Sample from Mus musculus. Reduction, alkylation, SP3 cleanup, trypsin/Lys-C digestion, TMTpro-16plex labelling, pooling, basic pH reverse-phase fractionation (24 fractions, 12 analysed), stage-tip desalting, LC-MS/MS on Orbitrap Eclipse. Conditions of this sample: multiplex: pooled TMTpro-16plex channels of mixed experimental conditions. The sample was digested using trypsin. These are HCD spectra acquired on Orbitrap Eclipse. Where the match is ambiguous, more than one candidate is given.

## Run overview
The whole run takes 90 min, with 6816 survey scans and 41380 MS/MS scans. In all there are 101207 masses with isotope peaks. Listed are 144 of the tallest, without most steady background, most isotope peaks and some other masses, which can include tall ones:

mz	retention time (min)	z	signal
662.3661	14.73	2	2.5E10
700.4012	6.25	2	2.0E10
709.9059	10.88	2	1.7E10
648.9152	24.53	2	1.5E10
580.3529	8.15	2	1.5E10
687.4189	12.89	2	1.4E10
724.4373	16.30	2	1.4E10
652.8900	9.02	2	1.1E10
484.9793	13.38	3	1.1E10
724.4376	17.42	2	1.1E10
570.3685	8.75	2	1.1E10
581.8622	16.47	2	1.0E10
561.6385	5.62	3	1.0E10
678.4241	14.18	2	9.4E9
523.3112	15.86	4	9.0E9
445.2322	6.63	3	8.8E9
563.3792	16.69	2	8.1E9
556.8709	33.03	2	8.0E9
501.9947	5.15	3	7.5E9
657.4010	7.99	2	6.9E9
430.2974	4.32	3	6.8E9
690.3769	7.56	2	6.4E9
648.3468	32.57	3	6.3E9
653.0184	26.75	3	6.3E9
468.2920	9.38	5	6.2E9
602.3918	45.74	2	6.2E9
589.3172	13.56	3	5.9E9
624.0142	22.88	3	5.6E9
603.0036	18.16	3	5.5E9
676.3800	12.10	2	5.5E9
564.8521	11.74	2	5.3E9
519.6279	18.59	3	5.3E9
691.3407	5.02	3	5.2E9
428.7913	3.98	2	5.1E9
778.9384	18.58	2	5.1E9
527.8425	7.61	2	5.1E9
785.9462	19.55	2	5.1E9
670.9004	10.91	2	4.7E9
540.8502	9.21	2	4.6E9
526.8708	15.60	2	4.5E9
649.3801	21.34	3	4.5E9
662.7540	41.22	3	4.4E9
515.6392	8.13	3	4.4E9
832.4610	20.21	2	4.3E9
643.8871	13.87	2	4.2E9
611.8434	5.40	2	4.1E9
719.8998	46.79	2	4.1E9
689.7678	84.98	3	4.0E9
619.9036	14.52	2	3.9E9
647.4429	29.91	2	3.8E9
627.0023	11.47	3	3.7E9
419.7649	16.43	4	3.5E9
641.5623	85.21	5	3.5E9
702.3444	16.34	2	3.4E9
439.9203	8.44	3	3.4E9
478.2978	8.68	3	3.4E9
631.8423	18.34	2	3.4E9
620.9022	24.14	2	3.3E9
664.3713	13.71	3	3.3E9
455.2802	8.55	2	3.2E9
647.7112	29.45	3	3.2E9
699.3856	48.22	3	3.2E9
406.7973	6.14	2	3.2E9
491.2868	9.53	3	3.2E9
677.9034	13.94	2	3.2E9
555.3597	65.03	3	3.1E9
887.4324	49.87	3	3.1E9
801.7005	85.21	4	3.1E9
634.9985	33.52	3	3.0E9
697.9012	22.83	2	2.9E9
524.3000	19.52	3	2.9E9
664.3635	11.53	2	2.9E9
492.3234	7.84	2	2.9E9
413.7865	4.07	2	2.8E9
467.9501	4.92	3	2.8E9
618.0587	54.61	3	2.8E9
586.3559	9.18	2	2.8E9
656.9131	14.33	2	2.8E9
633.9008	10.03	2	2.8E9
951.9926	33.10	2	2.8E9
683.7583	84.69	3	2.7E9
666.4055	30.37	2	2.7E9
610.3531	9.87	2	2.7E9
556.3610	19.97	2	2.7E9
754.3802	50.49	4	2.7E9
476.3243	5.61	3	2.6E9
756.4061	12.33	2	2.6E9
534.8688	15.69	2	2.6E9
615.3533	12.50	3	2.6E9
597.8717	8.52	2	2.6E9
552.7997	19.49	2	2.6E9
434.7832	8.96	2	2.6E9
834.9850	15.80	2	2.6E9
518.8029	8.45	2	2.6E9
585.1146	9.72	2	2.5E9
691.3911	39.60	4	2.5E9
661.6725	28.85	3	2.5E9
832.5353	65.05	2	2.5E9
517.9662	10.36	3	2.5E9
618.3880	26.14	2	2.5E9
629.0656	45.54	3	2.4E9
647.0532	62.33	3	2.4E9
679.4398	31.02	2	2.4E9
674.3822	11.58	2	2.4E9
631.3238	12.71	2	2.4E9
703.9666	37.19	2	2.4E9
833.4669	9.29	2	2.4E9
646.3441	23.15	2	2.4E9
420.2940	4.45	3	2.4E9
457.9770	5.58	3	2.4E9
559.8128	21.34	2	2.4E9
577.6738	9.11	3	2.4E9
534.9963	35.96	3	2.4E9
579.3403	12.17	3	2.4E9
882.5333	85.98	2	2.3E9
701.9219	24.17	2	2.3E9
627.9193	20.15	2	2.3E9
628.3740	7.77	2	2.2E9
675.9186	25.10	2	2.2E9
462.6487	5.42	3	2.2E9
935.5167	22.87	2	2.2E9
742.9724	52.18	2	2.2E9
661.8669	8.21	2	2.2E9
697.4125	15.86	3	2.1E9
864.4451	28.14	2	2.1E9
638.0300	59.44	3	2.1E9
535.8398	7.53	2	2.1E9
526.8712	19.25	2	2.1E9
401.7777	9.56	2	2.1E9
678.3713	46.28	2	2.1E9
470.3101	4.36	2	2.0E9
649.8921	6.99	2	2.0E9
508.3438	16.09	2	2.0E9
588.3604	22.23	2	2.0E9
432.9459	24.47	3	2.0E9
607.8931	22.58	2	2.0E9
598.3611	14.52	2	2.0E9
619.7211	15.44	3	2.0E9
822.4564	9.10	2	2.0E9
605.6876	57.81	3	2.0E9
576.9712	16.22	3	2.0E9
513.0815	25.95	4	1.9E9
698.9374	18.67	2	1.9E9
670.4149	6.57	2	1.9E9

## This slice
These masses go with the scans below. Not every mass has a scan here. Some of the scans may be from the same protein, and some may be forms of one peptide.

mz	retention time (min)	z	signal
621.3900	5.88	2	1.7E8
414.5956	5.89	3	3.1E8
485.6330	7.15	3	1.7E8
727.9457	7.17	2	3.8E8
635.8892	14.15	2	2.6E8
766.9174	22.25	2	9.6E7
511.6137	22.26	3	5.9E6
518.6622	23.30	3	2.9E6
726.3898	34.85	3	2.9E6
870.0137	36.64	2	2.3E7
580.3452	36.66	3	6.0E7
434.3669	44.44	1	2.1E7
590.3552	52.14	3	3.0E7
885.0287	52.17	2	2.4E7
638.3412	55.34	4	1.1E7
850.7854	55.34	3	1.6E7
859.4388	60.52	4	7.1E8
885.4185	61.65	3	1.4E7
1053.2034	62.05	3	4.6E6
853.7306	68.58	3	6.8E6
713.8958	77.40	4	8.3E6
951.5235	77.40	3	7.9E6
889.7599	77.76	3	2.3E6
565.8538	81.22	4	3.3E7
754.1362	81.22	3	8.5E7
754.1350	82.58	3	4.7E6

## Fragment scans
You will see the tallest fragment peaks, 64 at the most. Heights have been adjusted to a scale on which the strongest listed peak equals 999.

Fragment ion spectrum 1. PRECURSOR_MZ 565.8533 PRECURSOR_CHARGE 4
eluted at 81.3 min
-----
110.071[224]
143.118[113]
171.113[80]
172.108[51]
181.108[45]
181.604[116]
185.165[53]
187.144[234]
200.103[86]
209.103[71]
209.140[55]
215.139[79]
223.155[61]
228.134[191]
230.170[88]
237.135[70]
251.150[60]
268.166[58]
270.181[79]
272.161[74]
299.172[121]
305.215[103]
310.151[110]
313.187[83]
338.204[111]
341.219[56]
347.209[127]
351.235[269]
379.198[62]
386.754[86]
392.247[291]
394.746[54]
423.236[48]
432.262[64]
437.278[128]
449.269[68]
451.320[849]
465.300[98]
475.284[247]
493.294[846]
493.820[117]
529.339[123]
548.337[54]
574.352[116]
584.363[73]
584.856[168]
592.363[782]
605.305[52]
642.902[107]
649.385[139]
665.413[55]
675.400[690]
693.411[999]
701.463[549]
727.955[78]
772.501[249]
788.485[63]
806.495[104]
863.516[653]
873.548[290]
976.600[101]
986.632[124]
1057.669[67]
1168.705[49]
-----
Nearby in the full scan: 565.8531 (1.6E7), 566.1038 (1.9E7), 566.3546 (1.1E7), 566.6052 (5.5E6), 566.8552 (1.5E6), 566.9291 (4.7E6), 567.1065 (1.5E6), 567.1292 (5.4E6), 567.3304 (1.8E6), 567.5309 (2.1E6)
Suggested sequence: (tmtpro)-STVTIGLVQALTAHLK(tmtpro) (confidence 99%)
Fragment assignments: 110.07 imm(H), 143.12 int(IG-CO), 171.11 int(IG), 172.11 int(QA-CO), 181.11 int(AH-CO), 187.14 int(TI-CO), 200.10 int(QA), 209.10 int(AH), 215.14 int(TI), 223.16 int(HL-CO), 228.13 int(VQ), 251.15 int(HL), 270.18 int(GLV), 272.16 int(TIG), 299.17 int(VQA), 305.22 cleaved tag, 310.15 int(TAH), 313.19 int(QAL), 341.22 int(LVQ), 351.24 y(3)++, 386.75 y(4)++, 392.25 b(1), 423.24 int(LTAH), 437.28 y(5)++, 451.32 y(1), 465.30 a(2), 475.28 b(2)-H2O, 493.29 b(2), 493.82 y(6)++, 529.34 y(7)++, 574.35 b(3)-H2O, 584.36 y(8)-H2O++, 584.86 y(8)-NH3++, 592.36 b(3), 642.90 y(9)++, 665.41 a(4), 675.40 b(4)-H2O, 693.41 b(4), 701.46 y(3), 727.96 y(11)++, 772.50 y(4), 788.49 b(5)-H2O, 806.50 b(5), 863.52 b(6), 873.55 y(5), 976.60 b(7), 986.63 y(6), 1057.67 y(7), 1168.71 y(8)-NH3

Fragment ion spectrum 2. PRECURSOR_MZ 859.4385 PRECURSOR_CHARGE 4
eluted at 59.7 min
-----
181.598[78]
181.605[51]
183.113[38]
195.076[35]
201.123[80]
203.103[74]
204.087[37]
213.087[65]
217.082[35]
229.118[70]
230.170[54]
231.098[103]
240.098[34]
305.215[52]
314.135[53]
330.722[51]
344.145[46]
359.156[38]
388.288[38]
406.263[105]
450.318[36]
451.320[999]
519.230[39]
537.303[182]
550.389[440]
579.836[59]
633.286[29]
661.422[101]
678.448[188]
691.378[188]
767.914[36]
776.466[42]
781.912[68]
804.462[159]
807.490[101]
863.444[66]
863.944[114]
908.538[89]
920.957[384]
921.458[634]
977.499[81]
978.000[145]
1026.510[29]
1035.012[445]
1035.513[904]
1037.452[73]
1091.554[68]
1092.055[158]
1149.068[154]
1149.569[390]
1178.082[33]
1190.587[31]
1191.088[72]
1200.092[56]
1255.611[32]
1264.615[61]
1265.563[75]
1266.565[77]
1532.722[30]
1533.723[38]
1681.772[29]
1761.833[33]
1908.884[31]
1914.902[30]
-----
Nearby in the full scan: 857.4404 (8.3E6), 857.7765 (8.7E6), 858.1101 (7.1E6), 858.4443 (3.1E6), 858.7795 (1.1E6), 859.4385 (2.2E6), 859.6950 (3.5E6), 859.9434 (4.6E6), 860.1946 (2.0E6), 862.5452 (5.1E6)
Suggested sequence: (tmtpro)-TMPGLPTRPC(cam)FYDIDLDTETEQVK(tmtpro) (confidence 90%)
Fragment assignments: 201.12 int(DI-CO), 203.10 int(TE-CO), 213.09 int(TE-H2O), 217.08 int(DT), 229.12 int(DI), 231.10 int(TE), 305.22 cleaved tag, 344.15 int(DID), 359.16 int(TEQ), 406.26 b(1), 451.32 y(1), 537.30 b(2), 550.39 y(2), 579.84 b(8)++, 661.42 y(3)-NH3, 678.45 y(3), 691.38 b(4), 776.47 a(5), 781.91 b(11)++, 804.46 b(5), 807.49 y(4), 863.44 b(12)++, 863.94 b(12)++ 13C, 908.54 y(5), 920.96 b(13)++, 921.46 b(13)++ 13C, 977.50 b(14)++, 978.00 b(14)++ 13C, 1035.01 b(15)++, 1035.51 b(15)++ 13C, 1091.55 b(16)++, 1092.06 b(16)++ 13C, 1149.07 b(17)++, 1149.57 b(17)++ 13C, 1190.59 b(18)-H2O++, 1191.09 b(18)-NH3++, 1255.61 b(19)-NH3++

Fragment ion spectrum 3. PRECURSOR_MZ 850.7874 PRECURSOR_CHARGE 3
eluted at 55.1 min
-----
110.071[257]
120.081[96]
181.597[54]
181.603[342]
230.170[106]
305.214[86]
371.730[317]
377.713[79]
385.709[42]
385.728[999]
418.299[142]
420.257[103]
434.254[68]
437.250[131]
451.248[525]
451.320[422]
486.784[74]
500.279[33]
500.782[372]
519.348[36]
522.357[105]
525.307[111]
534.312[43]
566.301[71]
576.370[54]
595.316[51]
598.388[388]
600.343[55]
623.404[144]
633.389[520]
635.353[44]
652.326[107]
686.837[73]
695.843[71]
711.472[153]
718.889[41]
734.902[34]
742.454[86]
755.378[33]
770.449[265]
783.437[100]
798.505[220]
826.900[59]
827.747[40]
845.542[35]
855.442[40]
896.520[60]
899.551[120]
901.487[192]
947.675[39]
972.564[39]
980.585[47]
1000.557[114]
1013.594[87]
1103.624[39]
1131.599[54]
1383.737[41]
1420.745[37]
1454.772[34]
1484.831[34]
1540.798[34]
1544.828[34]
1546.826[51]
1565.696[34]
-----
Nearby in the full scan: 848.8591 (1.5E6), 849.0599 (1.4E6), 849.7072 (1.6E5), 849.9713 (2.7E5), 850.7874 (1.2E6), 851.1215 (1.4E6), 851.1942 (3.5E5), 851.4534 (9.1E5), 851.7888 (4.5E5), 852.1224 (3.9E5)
Suggested sequence: (tmtpro)-LTGGHMVMGDSFNTSLFK(tmtpro) (confidence 99%)
Fragment assignments: 110.07 imm(H), 120.08 imm(F), 305.21 cleaved tag, 385.73 b(5)++, 418.30 b(1), 451.25 b(6)++, 451.32 y(1), 500.78 b(7)++, 519.35 b(2), 566.30 b(8)++, 576.37 b(3), 598.39 y(2), 633.39 b(4), 652.33 b(10)++, 686.84 b(11)-H2O++, 695.84 b(11)++, 711.47 y(3), 742.45 a(5), 770.45 b(5), 798.51 y(4), 899.55 y(5), 901.49 b(6), 972.56 a(7), 1000.56 b(7), 1013.59 y(6), 1131.60 b(8)

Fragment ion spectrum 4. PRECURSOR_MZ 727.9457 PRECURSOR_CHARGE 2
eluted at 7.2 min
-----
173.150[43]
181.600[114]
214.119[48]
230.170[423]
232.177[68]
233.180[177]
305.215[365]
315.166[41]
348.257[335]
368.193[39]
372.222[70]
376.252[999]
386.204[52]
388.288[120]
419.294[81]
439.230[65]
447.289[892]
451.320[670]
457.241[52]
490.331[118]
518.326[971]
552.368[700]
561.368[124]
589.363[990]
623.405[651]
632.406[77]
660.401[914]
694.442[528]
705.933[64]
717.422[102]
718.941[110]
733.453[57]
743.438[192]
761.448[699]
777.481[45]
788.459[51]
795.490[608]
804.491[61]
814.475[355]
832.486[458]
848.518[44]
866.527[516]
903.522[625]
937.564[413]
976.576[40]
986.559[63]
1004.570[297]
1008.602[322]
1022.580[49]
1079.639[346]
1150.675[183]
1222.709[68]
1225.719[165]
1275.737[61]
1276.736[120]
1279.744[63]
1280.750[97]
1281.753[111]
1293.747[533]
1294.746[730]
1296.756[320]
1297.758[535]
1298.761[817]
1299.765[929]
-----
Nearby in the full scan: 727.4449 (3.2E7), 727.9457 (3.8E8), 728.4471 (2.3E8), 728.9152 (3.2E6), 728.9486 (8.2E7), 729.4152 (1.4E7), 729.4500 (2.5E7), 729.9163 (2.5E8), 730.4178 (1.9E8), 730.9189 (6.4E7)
Suggested sequence: (tmtpro)-AAAAATAATK(tmtpro) (confidence 99%)
Fragment assignments: 214.12 int(AAA), 305.22 cleaved tag, 315.17 int(AAAT), 348.26 a(1), 376.25 b(1), 419.29 a(2), 447.29 b(2), 451.32 y(1), 490.33 a(3), 518.33 b(3), 552.37 y(2), 561.37 a(4), 589.36 b(4), 623.41 y(3), 632.41 a(5), 660.40 b(5), 694.44 y(4), 718.94 p-H2O++, 733.45 a(6), 743.44 b(6)-H2O, 761.45 b(6), 777.48 y(5)-H2O, 795.49 y(5), 804.49 a(7), 814.48 b(7)-H2O, 832.49 b(7), 848.52 y(6)-H2O, 866.53 y(6), 903.52 b(8), 937.56 y(7), 976.58 a(9), 986.56 b(9)-H2O, 1004.57 b(9), 1008.60 y(8), 1079.64 y(9)

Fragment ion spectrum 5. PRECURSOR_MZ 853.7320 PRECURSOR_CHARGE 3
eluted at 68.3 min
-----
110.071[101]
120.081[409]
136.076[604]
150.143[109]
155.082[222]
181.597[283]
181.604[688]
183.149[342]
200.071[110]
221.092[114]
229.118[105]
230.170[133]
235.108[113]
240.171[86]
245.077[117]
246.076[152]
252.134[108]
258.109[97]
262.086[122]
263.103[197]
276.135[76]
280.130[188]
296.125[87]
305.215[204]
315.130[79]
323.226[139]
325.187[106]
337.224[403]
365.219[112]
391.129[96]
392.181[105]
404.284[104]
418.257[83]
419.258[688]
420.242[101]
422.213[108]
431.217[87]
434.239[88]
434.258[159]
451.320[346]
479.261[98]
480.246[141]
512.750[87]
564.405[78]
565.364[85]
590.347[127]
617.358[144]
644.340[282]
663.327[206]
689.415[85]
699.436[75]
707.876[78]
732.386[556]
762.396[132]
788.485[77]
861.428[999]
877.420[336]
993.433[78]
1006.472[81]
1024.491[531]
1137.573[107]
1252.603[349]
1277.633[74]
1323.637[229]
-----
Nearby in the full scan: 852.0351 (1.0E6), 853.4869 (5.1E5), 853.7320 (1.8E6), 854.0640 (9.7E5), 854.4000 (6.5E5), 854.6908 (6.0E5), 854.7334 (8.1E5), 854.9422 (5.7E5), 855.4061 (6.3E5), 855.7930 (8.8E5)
Suggested sequence: (tmtpro)-NPTDEYLDAMM(ox)NEAPGPINF (confidence 50%); or (tmtpro)-NPTDEYLDAM(ox)MNEAPGPINF (confidence 50%)
Localization is not certain.
Fragment assignments (best match): 120.08 imm(F), 136.08 imm(Y), 155.08 int(PG), 229.12 int(LD), 245.08 int(DE), 252.13 int(PGP), 262.09 int(M(ox)N), 263.10 y(2)-NH3, 280.13 y(2), 305.22 cleaved tag, 315.13 int(NEA), 325.19 int(PIN), 365.22 int(PGPI), 391.13 int(M(ox)NE), 392.18 int(YLD), 419.26 b(1), 479.26 int(PGPIN), 617.36 b(3), 644.34 y(6), 732.39 b(4), 861.43 b(5), 1006.47 b(6)-H2O, 1024.49 b(6), 1137.57 b(7), 1252.60 b(8), 1323.64 b(9)

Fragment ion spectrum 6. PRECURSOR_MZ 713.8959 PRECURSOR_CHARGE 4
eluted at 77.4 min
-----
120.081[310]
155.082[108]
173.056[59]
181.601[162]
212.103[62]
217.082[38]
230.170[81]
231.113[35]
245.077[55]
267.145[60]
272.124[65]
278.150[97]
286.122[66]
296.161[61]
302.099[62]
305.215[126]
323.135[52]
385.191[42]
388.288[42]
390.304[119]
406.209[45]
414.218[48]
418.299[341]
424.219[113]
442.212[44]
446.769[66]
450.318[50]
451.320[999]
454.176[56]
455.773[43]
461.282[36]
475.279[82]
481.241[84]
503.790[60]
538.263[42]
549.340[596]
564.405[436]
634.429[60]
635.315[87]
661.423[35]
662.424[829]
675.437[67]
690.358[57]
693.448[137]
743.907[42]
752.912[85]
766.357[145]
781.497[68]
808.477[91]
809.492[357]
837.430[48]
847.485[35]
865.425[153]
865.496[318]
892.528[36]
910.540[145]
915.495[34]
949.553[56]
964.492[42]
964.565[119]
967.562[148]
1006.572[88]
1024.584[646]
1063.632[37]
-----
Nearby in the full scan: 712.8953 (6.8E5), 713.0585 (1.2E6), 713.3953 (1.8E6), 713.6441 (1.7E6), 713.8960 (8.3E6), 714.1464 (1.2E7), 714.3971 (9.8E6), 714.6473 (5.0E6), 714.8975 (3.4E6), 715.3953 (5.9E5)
Suggested sequence: (tmtpro)-IMLFTGGPPTQGPGMVVGDELK(tmtpro) (confidence 99%)
Fragment assignments: 120.08 imm(F), 155.08 int(GP), 173.06 int(GD), 212.10 int(GGP), 217.08 int(DE-CO), 245.08 int(DE), 272.12 int(VGD), 278.15 int(PPT-H2O), 286.12 int(PGM), 296.16 int(PPT), 302.10 int(GDE), 305.22 cleaved tag, 385.19 int(PGMV), 390.30 a(1), 418.30 b(1), 424.22 int(PPTQ), 451.32 y(1), 481.24 int(PPTQG), 538.26 int(PTQGPG), 549.34 b(2), 564.41 y(2), 634.43 a(3), 662.42 b(3), 675.44 y(3)-H2O, 693.45 y(3), 781.50 a(4), 808.48 y(4), 809.49 b(4), 847.49 y(5)-H2O, 865.50 y(5), 892.53 b(5)-H2O, 910.54 b(5), 949.55 b(6)-H2O, 964.57 y(6), 967.56 b(6), 1006.57 b(7)-H2O, 1024.58 b(7), 1063.63 y(7)

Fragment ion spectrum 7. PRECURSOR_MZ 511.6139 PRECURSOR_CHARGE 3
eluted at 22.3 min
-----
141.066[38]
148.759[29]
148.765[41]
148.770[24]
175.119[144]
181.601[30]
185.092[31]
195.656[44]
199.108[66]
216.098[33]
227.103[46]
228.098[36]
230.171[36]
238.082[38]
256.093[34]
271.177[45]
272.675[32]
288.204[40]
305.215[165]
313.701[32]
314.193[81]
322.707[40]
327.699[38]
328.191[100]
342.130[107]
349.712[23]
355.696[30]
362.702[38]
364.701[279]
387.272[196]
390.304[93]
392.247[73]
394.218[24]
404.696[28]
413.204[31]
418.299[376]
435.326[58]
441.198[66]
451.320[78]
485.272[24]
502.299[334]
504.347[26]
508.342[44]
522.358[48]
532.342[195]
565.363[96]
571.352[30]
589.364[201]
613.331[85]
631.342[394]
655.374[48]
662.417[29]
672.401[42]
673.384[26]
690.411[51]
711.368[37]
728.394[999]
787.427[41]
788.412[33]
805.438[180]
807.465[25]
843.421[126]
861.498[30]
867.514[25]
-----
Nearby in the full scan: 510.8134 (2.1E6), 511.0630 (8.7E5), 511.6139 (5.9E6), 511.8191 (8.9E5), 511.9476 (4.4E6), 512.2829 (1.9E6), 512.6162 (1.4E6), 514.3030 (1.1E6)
Suggested sequence: (tmtpro)-LNGTDPEDVIR (confidence 99%)
Fragment assignments: 175.12 y(1), 199.11 int(PE-CO), 227.10 int(PE), 271.18 y(2)-NH3, 288.20 y(2), 305.22 cleaved tag, 342.13 int(DPE), 355.70 y(6)-H2O++, 364.70 y(6)++, 387.27 y(3), 390.30 a(1), 418.30 b(1), 441.20 int(PEDV), 485.27 y(4)-NH3, 502.30 y(4), 504.35 a(2), 532.34 b(2), 571.35 b(3)-H2O, 589.36 b(3), 613.33 y(5)-H2O, 631.34 y(5), 662.42 a(4), 672.40 b(4)-H2O, 673.38 b(4)-NH3, 690.41 b(4), 711.37 y(6)-NH3, 728.39 y(6), 787.43 b(5)-H2O, 788.41 b(5)-NH3, 805.44 b(5), 843.42 y(7)

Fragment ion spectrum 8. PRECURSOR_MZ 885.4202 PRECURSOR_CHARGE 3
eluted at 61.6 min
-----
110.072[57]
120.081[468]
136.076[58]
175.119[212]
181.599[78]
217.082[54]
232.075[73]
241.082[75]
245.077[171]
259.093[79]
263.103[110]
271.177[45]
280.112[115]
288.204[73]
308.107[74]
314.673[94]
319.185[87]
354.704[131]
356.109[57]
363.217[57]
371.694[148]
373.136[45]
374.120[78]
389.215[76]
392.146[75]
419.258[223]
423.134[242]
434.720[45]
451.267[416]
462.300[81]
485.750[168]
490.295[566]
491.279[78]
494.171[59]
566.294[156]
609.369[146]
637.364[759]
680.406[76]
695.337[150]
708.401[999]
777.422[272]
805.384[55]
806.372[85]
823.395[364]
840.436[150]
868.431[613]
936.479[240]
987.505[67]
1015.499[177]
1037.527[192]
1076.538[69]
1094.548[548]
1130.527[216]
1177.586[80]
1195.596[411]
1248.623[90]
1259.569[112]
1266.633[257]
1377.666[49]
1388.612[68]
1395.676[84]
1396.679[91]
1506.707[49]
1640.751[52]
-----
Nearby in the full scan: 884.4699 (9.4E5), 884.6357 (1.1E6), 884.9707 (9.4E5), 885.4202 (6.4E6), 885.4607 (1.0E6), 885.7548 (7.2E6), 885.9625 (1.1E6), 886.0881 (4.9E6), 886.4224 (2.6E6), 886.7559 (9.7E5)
Suggested sequence: (tmtpro)-NAFAC(cam)FDEEATGTIQEDYLR (confidence 99%)
Fragment assignments: 120.08 imm(F), 136.08 imm(Y), 175.12 y(1), 217.08 int(DE-CO), 232.08 int(AC(cam)), 241.08 int(EE-H2O), 245.08 int(DE), 259.09 int(EE), 263.10 int(FD), 271.18 y(2)-NH3, 280.11 int(C(cam)F-CO), 288.20 y(2), 308.11 int(C(cam)F), 356.11 int(DEE-H2O), 373.14 int(QED), 374.12 int(DEE), 392.15 int(FDE), 419.26 b(1), 423.13 int(C(cam)FD), 451.27 y(3), 462.30 a(2), 490.30 b(2), 494.17 int(AC(cam)FD), 566.29 y(4), 609.37 a(3), 637.36 b(3), 680.41 a(4), 695.34 y(5), 708.40 b(4), 805.38 y(6)-H2O, 806.37 y(6)-NH3, 823.40 y(6), 840.44 a(5), 868.43 b(5), 936.48 y(7), 987.51 a(6), 1015.50 b(6), 1037.53 y(8), 1076.54 y(9)-H2O, 1094.55 y(9), 1130.53 b(7), 1177.59 y(10)-H2O, 1195.60 y(10), 1248.62 y(11)-H2O, 1259.57 b(8), 1266.63 y(11), 1377.67 y(12)-H2O, 1388.61 b(9), 1395.68 y(12), 1396.68 y(12) 13C, 1506.71 y(13)-H2O

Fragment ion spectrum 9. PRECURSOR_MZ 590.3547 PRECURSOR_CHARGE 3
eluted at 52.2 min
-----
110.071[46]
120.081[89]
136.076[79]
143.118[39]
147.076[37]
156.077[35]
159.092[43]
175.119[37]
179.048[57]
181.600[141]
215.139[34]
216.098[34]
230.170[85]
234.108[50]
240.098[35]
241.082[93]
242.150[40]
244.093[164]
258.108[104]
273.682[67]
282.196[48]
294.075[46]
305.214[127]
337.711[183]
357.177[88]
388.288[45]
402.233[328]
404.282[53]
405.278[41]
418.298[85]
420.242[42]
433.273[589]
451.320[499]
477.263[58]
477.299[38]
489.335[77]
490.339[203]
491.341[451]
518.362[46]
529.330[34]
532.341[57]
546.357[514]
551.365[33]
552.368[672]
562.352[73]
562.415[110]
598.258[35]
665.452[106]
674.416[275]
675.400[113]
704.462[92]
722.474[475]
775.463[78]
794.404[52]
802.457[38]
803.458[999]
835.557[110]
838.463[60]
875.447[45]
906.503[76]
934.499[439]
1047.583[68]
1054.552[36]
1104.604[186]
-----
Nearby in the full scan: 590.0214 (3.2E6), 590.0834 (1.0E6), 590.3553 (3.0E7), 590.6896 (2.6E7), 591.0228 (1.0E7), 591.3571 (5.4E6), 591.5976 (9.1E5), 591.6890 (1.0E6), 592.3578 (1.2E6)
Suggested sequence: (tmtpro)-QIQEMLGLTK(tmtpro) (confidence 99%)
Fragment assignments: 215.14 int(LT), 240.10 int(QE-H2O), 242.15 int(IQ), 258.11 int(QE), 305.21 cleaved tag, 405.28 a(1), 433.27 b(1), 451.32 y(1), 518.36 a(2), 529.33 b(2)-NH3, 546.36 b(2), 552.37 y(2), 665.45 y(3), 674.42 b(3), 704.46 y(4)-H2O, 722.47 y(4), 775.46 a(4), 803.46 b(4), 835.56 y(5), 906.50 a(5), 934.50 b(5), 1047.58 b(6), 1104.60 b(7)

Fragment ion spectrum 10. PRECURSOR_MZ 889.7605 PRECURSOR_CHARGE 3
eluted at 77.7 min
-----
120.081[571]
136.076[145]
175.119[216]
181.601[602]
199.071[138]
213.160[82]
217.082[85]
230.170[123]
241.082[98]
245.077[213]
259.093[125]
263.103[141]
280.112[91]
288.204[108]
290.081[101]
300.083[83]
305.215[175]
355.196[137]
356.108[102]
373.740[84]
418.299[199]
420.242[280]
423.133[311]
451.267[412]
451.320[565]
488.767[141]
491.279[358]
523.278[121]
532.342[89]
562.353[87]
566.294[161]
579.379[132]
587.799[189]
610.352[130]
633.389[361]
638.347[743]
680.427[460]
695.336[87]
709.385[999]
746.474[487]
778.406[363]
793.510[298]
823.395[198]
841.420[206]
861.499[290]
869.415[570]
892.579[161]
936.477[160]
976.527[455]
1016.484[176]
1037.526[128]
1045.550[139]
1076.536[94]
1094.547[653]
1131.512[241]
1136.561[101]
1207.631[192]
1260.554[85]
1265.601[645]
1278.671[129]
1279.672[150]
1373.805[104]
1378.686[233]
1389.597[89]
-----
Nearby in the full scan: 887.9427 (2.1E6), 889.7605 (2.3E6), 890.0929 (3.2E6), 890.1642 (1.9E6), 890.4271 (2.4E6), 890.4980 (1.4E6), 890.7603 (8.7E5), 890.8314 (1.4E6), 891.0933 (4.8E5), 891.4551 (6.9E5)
Suggested sequence: (tmtpro)-N(deam)AFAC(cam)FDEEAIGTIQEDYLR (confidence 99%)
Fragment assignments: 120.08 imm(F), 136.08 imm(Y), 175.12 y(1), 217.08 int(DE-CO), 241.08 int(EE-H2O), 245.08 int(DE), 259.09 int(EE), 263.10 int(FD), 288.20 y(2), 305.22 cleaved tag, 420.24 b(1), 423.13 int(C(cam)FD), 451.27 y(3), 491.28 b(2), 566.29 y(4), 610.35 a(3), 638.35 b(3), 695.34 y(5), 709.39 b(4), 823.40 y(6), 841.42 a(5), 869.42 b(5), 936.48 y(7), 1016.48 b(6), 1037.53 y(8), 1076.54 y(9)-H2O, 1094.55 y(9), 1131.51 b(7), 1207.63 y(10), 1260.55 b(8), 1278.67 y(11), 1279.67 y(11) 13C, 1389.60 b(9)

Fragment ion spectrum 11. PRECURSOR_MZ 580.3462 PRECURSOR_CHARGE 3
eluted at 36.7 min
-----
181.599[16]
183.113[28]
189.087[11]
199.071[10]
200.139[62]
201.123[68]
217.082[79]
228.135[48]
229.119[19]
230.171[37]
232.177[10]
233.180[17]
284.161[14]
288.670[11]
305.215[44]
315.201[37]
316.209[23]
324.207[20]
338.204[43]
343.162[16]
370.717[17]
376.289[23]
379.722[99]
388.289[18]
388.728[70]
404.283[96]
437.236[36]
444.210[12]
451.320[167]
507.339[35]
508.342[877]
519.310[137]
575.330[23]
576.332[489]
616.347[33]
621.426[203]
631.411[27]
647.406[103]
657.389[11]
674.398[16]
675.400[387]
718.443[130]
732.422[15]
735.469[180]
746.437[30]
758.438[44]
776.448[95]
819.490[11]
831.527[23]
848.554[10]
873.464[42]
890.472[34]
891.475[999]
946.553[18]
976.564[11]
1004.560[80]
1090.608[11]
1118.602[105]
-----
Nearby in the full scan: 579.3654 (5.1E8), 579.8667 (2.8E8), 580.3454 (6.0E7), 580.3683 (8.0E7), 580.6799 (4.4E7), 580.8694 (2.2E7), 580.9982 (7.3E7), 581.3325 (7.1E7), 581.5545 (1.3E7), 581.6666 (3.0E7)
Suggested sequence: (tmtpro)-VDGVTDINLGK(tmtpro) (confidence 99%)
Fragment assignments: 183.11 int(VT-H2O), 189.09 int(TD-CO), 199.07 int(TD-H2O), 200.14 int(IN-CO), 201.12 int(VT), 217.08 int(TD), 228.14 int(IN), 229.12 int(DI), 305.22 cleaved tag, 343.16 int(DIN), 376.29 a(1), 404.28 b(1), 444.21 int(TDIN), 451.32 y(1), 508.34 y(2), 519.31 b(2), 576.33 b(3), 621.43 y(3), 647.41 a(4), 657.39 b(4)-H2O, 675.40 b(4), 718.44 y(4)-NH3, 735.47 y(4), 758.44 b(5)-H2O, 776.45 b(5), 831.53 y(5)-NH3, 848.55 y(5), 873.46 b(6)-H2O, 891.48 b(6), 946.55 y(6)-NH3, 976.56 a(7), 1004.56 b(7), 1090.61 a(8), 1118.60 b(8)

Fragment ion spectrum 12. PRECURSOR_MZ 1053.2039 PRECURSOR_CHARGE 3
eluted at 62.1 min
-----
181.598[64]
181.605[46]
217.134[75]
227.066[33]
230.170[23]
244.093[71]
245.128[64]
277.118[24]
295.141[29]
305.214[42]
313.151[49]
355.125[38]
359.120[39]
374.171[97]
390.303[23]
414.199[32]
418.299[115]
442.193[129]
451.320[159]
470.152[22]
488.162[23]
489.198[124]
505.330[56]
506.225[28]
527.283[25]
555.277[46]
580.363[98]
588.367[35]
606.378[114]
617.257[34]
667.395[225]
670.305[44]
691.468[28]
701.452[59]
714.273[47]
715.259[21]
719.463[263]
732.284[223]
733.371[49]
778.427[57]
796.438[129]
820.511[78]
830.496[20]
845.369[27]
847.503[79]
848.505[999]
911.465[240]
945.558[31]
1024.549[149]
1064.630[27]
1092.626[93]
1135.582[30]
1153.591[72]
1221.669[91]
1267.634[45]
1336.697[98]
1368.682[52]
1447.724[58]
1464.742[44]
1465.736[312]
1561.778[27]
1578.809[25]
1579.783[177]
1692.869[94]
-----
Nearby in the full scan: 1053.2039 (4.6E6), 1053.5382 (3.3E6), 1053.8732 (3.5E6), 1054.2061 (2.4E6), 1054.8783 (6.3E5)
Suggested sequence: (tmtpro)-LSTLEPFEDQDLPTNELDESEK(tmtpro) (confidence 99%)
Fragment assignments: 217.13 int(PF-CO), 244.09 int(DQ), 245.13 int(PF), 277.12 int(FE), 295.14 int(PTN-H2O), 305.21 cleaved tag, 313.15 int(PTN), 359.12 int(DQD), 374.17 int(EPF), 390.30 a(1), 418.30 b(1), 442.19 int(PTNE), 451.32 y(1), 488.16 int(EDQD), 489.20 int(PFED), 505.33 b(2), 555.28 int(PTNEL), 580.36 y(2), 588.37 b(3)-H2O, 606.38 b(3), 617.26 int(PFEDQ), 667.40 y(3), 670.31 int(PTNELD), 691.47 a(4), 701.45 b(4)-H2O, 719.46 b(4), 732.28 int(PFEDQD), 733.37 y(10)++, 778.43 y(4)-H2O, 796.44 y(4), 820.51 a(5), 830.50 b(5)-H2O, 848.51 b(5), 911.47 y(5), 945.56 b(6), 1024.55 y(6), 1064.63 a(7), 1092.63 b(7), 1135.58 y(7)-H2O, 1153.59 y(7), 1221.67 b(8), 1267.63 y(8), 1336.70 b(9), 1368.68 y(9), 1447.72 b(10)-NH3, 1464.74 b(10), 1465.74 y(10), 1561.78 b(11)-H2O, 1578.81 y(11), 1579.78 b(11), 1692.87 b(12)

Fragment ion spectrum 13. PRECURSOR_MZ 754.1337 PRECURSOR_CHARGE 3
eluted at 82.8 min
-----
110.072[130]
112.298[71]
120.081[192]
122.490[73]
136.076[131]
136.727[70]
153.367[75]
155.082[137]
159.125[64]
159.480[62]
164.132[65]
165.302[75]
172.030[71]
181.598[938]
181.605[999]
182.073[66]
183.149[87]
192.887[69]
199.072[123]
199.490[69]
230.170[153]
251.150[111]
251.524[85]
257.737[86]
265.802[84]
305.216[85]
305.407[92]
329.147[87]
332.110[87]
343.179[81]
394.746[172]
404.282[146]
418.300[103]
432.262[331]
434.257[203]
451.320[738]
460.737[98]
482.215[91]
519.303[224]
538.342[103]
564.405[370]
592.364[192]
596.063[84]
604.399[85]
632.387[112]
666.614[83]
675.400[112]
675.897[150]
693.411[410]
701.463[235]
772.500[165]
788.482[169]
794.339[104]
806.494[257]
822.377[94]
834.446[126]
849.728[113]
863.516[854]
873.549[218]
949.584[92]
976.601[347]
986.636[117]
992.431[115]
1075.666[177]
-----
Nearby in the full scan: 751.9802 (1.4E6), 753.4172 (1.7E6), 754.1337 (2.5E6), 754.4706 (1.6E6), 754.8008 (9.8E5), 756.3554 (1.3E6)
The same neutral mass as scan 1, at another charge, but 2 min later. Recurring here: that scan's b(5), b(6), b(7), y(1), y(3), y(4), y(5) and y(6).
Suggested sequence: (tmtpro)-STVTIGLVQALTAHLK(tmtpro) (confidence 99%)
Fragment assignments: 110.07 imm(H), 305.22 cleaved tag, 451.32 y(1), 564.41 y(2), 592.36 b(3), 675.40 b(4)-H2O, 693.41 b(4), 701.46 y(3), 772.50 y(4), 788.48 b(5)-H2O, 806.49 b(5), 863.52 b(6), 873.55 y(5), 976.60 b(7), 986.64 y(6), 1075.67 b(8)

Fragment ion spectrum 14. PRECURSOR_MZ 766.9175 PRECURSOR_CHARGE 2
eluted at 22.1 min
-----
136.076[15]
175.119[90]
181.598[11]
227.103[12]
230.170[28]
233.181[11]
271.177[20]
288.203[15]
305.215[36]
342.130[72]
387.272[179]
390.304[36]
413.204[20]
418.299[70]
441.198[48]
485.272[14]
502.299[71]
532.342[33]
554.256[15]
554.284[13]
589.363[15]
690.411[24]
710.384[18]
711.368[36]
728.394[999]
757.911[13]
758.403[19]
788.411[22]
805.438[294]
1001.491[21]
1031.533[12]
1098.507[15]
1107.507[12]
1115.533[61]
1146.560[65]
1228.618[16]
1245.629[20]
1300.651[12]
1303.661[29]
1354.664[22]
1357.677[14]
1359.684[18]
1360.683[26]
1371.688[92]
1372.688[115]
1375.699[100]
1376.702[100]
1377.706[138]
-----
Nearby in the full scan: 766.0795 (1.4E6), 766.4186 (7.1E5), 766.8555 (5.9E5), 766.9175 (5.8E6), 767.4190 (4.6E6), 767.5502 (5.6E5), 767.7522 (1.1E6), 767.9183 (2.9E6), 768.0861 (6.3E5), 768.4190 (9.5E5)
The same neutral mass as scan 7, in a different charge state and at about the same time. Recurring here: scan 7's b(3), b(4), b(5), y(1), y(2), y(3), y(4) and y(6).
Suggested sequence: (tmtpro)-LNGTDPEDVIR (confidence 99%)
Fragment assignments: 175.12 y(1), 227.10 int(PE), 271.18 y(2)-NH3, 288.20 y(2), 305.22 cleaved tag, 342.13 int(DPE), 387.27 y(3), 390.30 a(1), 418.30 b(1), 441.20 int(PEDV), 485.27 y(4)-NH3, 502.30 y(4), 532.34 b(2), 554.28 int(PEDVI), 589.36 b(3), 690.41 b(4), 710.38 y(6)-H2O, 711.37 y(6)-NH3, 728.39 y(6), 757.91 p-H2O++, 758.40 p-NH3++, 788.41 b(5)-NH3, 805.44 b(5), 1001.49 y(9), 1031.53 b(7), 1098.51 y(10)-NH3, 1115.53 y(10), 1146.56 b(8), 1245.63 b(9)

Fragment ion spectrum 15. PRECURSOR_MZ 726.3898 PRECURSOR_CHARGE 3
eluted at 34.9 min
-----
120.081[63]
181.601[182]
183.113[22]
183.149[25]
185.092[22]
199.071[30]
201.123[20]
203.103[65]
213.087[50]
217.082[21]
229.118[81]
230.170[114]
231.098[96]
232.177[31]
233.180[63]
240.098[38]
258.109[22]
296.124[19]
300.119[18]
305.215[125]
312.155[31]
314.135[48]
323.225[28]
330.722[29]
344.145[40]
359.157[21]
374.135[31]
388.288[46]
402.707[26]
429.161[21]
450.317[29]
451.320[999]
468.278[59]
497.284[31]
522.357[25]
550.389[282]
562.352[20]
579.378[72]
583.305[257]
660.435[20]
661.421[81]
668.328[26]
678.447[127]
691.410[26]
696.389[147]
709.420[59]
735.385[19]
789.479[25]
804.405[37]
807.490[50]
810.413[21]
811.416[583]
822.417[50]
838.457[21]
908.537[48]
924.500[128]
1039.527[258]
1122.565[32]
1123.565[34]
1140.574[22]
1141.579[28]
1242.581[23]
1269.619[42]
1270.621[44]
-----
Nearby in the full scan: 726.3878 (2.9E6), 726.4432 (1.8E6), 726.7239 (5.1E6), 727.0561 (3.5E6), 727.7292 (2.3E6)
Compared with scan 2, the neutral mass is about 1257.58 Da lighter. Shared peaks include that scan's y(1), y(2), y(3), y(4) and y(5).
Suggested sequence: (tmtpro)-YDIDLDTETEQVK(tmtpro) (confidence 99%)
Fragment assignments: 199.07 int(DT-H2O), 201.12 int(DI-CO), 203.10 int(TE-CO), 213.09 int(TE-H2O), 217.08 int(DT), 229.12 int(DI), 231.10 int(TE), 240.10 int(EQ-H2O), 258.11 int(EQ), 305.22 cleaved tag, 344.15 int(DID), 359.16 int(TEQ), 451.32 y(1), 468.28 b(1), 550.39 y(2), 583.31 b(2), 660.44 y(3)-H2O, 661.42 y(3)-NH3, 678.45 y(3), 696.39 b(3), 789.48 y(4)-H2O, 807.49 y(4), 811.42 b(4), 908.54 y(5), 924.50 b(5), 1039.53 b(6), 1122.57 b(7)-H2O, 1123.57 b(7)-H2O 13C, 1140.57 b(7), 1141.58 b(7) 13C, 1269.62 b(8), 1270.62 b(8) 13C

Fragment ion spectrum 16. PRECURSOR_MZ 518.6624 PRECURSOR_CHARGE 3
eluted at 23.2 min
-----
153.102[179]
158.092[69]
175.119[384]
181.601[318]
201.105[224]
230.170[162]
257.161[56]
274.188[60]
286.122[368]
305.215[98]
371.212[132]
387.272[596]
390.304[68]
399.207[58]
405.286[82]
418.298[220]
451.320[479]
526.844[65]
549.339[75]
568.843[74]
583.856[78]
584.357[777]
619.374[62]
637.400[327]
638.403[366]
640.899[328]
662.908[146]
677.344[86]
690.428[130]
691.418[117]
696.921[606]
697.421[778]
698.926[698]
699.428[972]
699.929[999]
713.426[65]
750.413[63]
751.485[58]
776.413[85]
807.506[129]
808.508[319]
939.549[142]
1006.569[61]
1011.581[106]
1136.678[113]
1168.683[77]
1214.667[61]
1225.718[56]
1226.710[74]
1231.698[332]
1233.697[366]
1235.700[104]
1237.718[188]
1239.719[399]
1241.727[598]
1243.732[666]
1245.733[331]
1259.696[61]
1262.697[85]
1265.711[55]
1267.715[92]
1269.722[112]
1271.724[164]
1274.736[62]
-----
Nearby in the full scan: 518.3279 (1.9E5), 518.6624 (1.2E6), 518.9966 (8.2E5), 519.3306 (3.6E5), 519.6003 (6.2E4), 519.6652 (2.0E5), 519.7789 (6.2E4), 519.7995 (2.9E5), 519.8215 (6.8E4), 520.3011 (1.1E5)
Suggested sequence: (tmtpro)-IMAK(tmtpro)DLVR (confidence 98%)
Fragment assignments: 158.09 y(1)-NH3, 175.12 y(1), 257.16 y(2)-NH3, 274.19 y(2), 305.22 cleaved tag, 387.27 y(3), 390.30 a(1), 418.30 b(1), 526.84 b(4)++, 549.34 b(2), 568.84 y(7)++, 584.36 b(5)++, 640.90 b(6)++, 690.43 b(7)++, 1136.68 y(7)

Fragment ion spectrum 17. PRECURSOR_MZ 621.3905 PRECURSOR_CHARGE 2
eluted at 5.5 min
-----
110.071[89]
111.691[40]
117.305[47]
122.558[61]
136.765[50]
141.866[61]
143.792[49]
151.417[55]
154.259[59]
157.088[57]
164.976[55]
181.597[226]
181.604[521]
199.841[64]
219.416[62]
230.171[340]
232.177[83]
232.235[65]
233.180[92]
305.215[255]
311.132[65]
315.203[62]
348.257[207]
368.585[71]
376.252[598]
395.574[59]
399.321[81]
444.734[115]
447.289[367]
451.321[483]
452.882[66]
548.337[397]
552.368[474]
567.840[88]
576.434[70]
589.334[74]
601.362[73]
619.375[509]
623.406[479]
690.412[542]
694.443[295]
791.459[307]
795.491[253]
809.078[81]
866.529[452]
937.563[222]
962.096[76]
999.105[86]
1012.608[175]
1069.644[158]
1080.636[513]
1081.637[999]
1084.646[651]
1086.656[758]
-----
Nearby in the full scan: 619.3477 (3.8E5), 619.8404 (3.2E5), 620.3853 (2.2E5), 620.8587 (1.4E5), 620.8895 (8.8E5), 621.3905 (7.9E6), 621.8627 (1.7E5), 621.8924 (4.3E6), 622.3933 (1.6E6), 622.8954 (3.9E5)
Relative to scan 4, the neutral mass is about 213.11 Da lighter. The peaks in common include that scan's b(1), b(2), y(1), y(2), y(3), y(4), y(5) and y(6). Moved by the same mass: that scan's b(6) to 548.34 (b(3) here), b(7) to 619.38 (b(4) here), b(8) to 690.41 (b(5) here), b(9) to 791.46 (b(6) here).
Suggested sequence: (tmtpro)-AATAATK(tmtpro) (confidence 99%)
Fragment assignments: 305.22 cleaved tag, 348.26 a(1), 376.25 b(1), 447.29 b(2), 451.32 y(1), 548.34 b(3), 552.37 y(2), 601.36 b(4)-H2O, 619.38 b(4), 623.41 y(3), 690.41 b(5), 694.44 y(4), 791.46 b(6), 795.49 y(5), 866.53 y(6)

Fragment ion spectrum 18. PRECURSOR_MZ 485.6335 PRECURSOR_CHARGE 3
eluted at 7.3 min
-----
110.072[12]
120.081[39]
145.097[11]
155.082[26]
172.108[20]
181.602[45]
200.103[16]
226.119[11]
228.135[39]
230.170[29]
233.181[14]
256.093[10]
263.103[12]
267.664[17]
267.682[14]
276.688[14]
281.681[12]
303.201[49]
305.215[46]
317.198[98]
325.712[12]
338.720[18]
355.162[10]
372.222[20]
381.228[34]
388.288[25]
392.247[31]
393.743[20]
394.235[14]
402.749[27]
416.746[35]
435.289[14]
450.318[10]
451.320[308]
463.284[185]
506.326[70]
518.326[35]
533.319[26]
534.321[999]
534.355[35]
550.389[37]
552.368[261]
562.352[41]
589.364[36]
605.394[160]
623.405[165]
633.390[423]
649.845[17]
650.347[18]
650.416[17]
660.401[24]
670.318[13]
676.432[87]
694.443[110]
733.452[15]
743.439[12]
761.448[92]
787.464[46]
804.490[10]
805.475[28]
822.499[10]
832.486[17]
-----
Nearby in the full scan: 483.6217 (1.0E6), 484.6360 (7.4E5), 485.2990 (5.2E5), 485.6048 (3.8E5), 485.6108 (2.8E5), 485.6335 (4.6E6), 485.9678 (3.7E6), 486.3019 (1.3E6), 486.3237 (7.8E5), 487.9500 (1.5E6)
The same neutral mass as scan 4, in a different charge state and at about the same time. Recurring here: scan 4's b(4), b(5), b(6), b(7), y(1), y(2), y(3) and y(4).
Suggested sequence: (tmtpro)-AAAAATAATK(tmtpro) (confidence 99%)
Fragment assignments: 267.68 y(2)-H2O++, 276.69 y(2)++, 303.20 y(3)-H2O++, 305.22 cleaved tag, 338.72 y(4)-H2O++, 451.32 y(1), 518.33 b(3), 534.36 y(2)-H2O, 552.37 y(2), 589.36 b(4), 605.39 y(3)-H2O, 623.41 y(3), 660.40 b(5), 676.43 y(4)-H2O, 694.44 y(4), 733.45 a(6), 743.44 b(6)-H2O, 761.45 b(6), 804.49 a(7), 832.49 b(7)

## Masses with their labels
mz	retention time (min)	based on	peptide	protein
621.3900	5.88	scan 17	(tmtpro)-AATAATK(tmtpro)	Hacd2
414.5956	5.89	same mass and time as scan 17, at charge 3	(tmtpro)-AATAATK(tmtpro)	Hacd2
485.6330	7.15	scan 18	(tmtpro)-AAAAATAATK(tmtpro)	Hacd2
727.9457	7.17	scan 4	(tmtpro)-AAAAATAATK(tmtpro)	Hacd2
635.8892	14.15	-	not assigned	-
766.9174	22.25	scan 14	(tmtpro)-LNGTDPEDVIR	Myl12b (or a close relative)
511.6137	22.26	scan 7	(tmtpro)-LNGTDPEDVIR	Myl12b (or a close relative)
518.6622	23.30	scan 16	(tmtpro)-IMAK(tmtpro)DLVR	Chmp2a
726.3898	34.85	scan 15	(tmtpro)-YDIDLDTETEQVK(tmtpro)	Mthfd1l
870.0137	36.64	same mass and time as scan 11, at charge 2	(tmtpro)-VDGVTDINLGK(tmtpro)	Mthfd1l
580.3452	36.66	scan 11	(tmtpro)-VDGVTDINLGK(tmtpro)	Mthfd1l
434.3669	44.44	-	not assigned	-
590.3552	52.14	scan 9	(tmtpro)-QIQEMLGLTK(tmtpro)	Sec23b
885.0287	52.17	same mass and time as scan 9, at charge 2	(tmtpro)-QIQEMLGLTK(tmtpro)	Sec23b
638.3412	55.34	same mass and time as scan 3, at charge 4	(tmtpro)-LTGGHMVMGDSFNTSLFK(tmtpro)	Sec23b
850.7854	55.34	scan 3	(tmtpro)-LTGGHMVMGDSFNTSLFK(tmtpro)	Sec23b
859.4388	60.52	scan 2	(tmtpro)-TMPGLPTRPC(cam)FYDIDLDTETEQVK(tmtpro)	Mthfd1l
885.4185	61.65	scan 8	(tmtpro)-NAFAC(cam)FDEEATGTIQEDYLR	Myl12b
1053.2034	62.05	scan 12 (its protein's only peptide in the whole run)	(tmtpro)-LSTLEPFEDQDLPTNELDESEK(tmtpro)	Ltv1 (rests on one peptide)
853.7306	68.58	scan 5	(tmtpro)-NPTDEYLDAMM(ox)NEAPGPINF (site uncertain)	a variant or close relative of Myl12b
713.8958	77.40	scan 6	(tmtpro)-IMLFTGGPPTQGPGMVVGDELK(tmtpro)	Sec23b
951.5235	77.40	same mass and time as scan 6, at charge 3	(tmtpro)-IMLFTGGPPTQGPGMVVGDELK(tmtpro)	Sec23b
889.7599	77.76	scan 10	(tmtpro)-N(deam)AFAC(cam)FDEEAIGTIQEDYLR	a variant or close relative of Myl12b
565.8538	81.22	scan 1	(tmtpro)-STVTIGLVQALTAHLK(tmtpro)	Mthfd1l
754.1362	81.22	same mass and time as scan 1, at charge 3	(tmtpro)-STVTIGLVQALTAHLK(tmtpro)	Mthfd1l
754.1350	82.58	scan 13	(tmtpro)-STVTIGLVQALTAHLK(tmtpro)	Mthfd1l

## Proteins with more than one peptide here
- Scans 1, 2, 11, 13 and 15: 4 peptides of Monofunctional C1-tetrahydrofolate synthase, mitochondrial (Mthfd1l, Q3V3R1). These scans cover residues 178-188, 429-444 and 951-974 of its 977 residues.
- Scans 3, 6 and 9: 3 peptides of Protein transport protein Sec23B (Sec23b, Q9D662). These scans cover residues 199-208, 288-309 and 368-385 of its 767 residues.
- Scans 4, 17 and 18: 2 peptides of Very-long-chain (3R)-3-hydroxyacyl-CoA dehydratase 2 (Hacd2, Q9D3B1). These scans cover residues 2-11 of its 254 residues.
- Scans 5, 7, 8, 10 and 14: 4 peptides of Myosin regulatory light chain 12B (Myl12b, Q3THE2) or of its close relatives.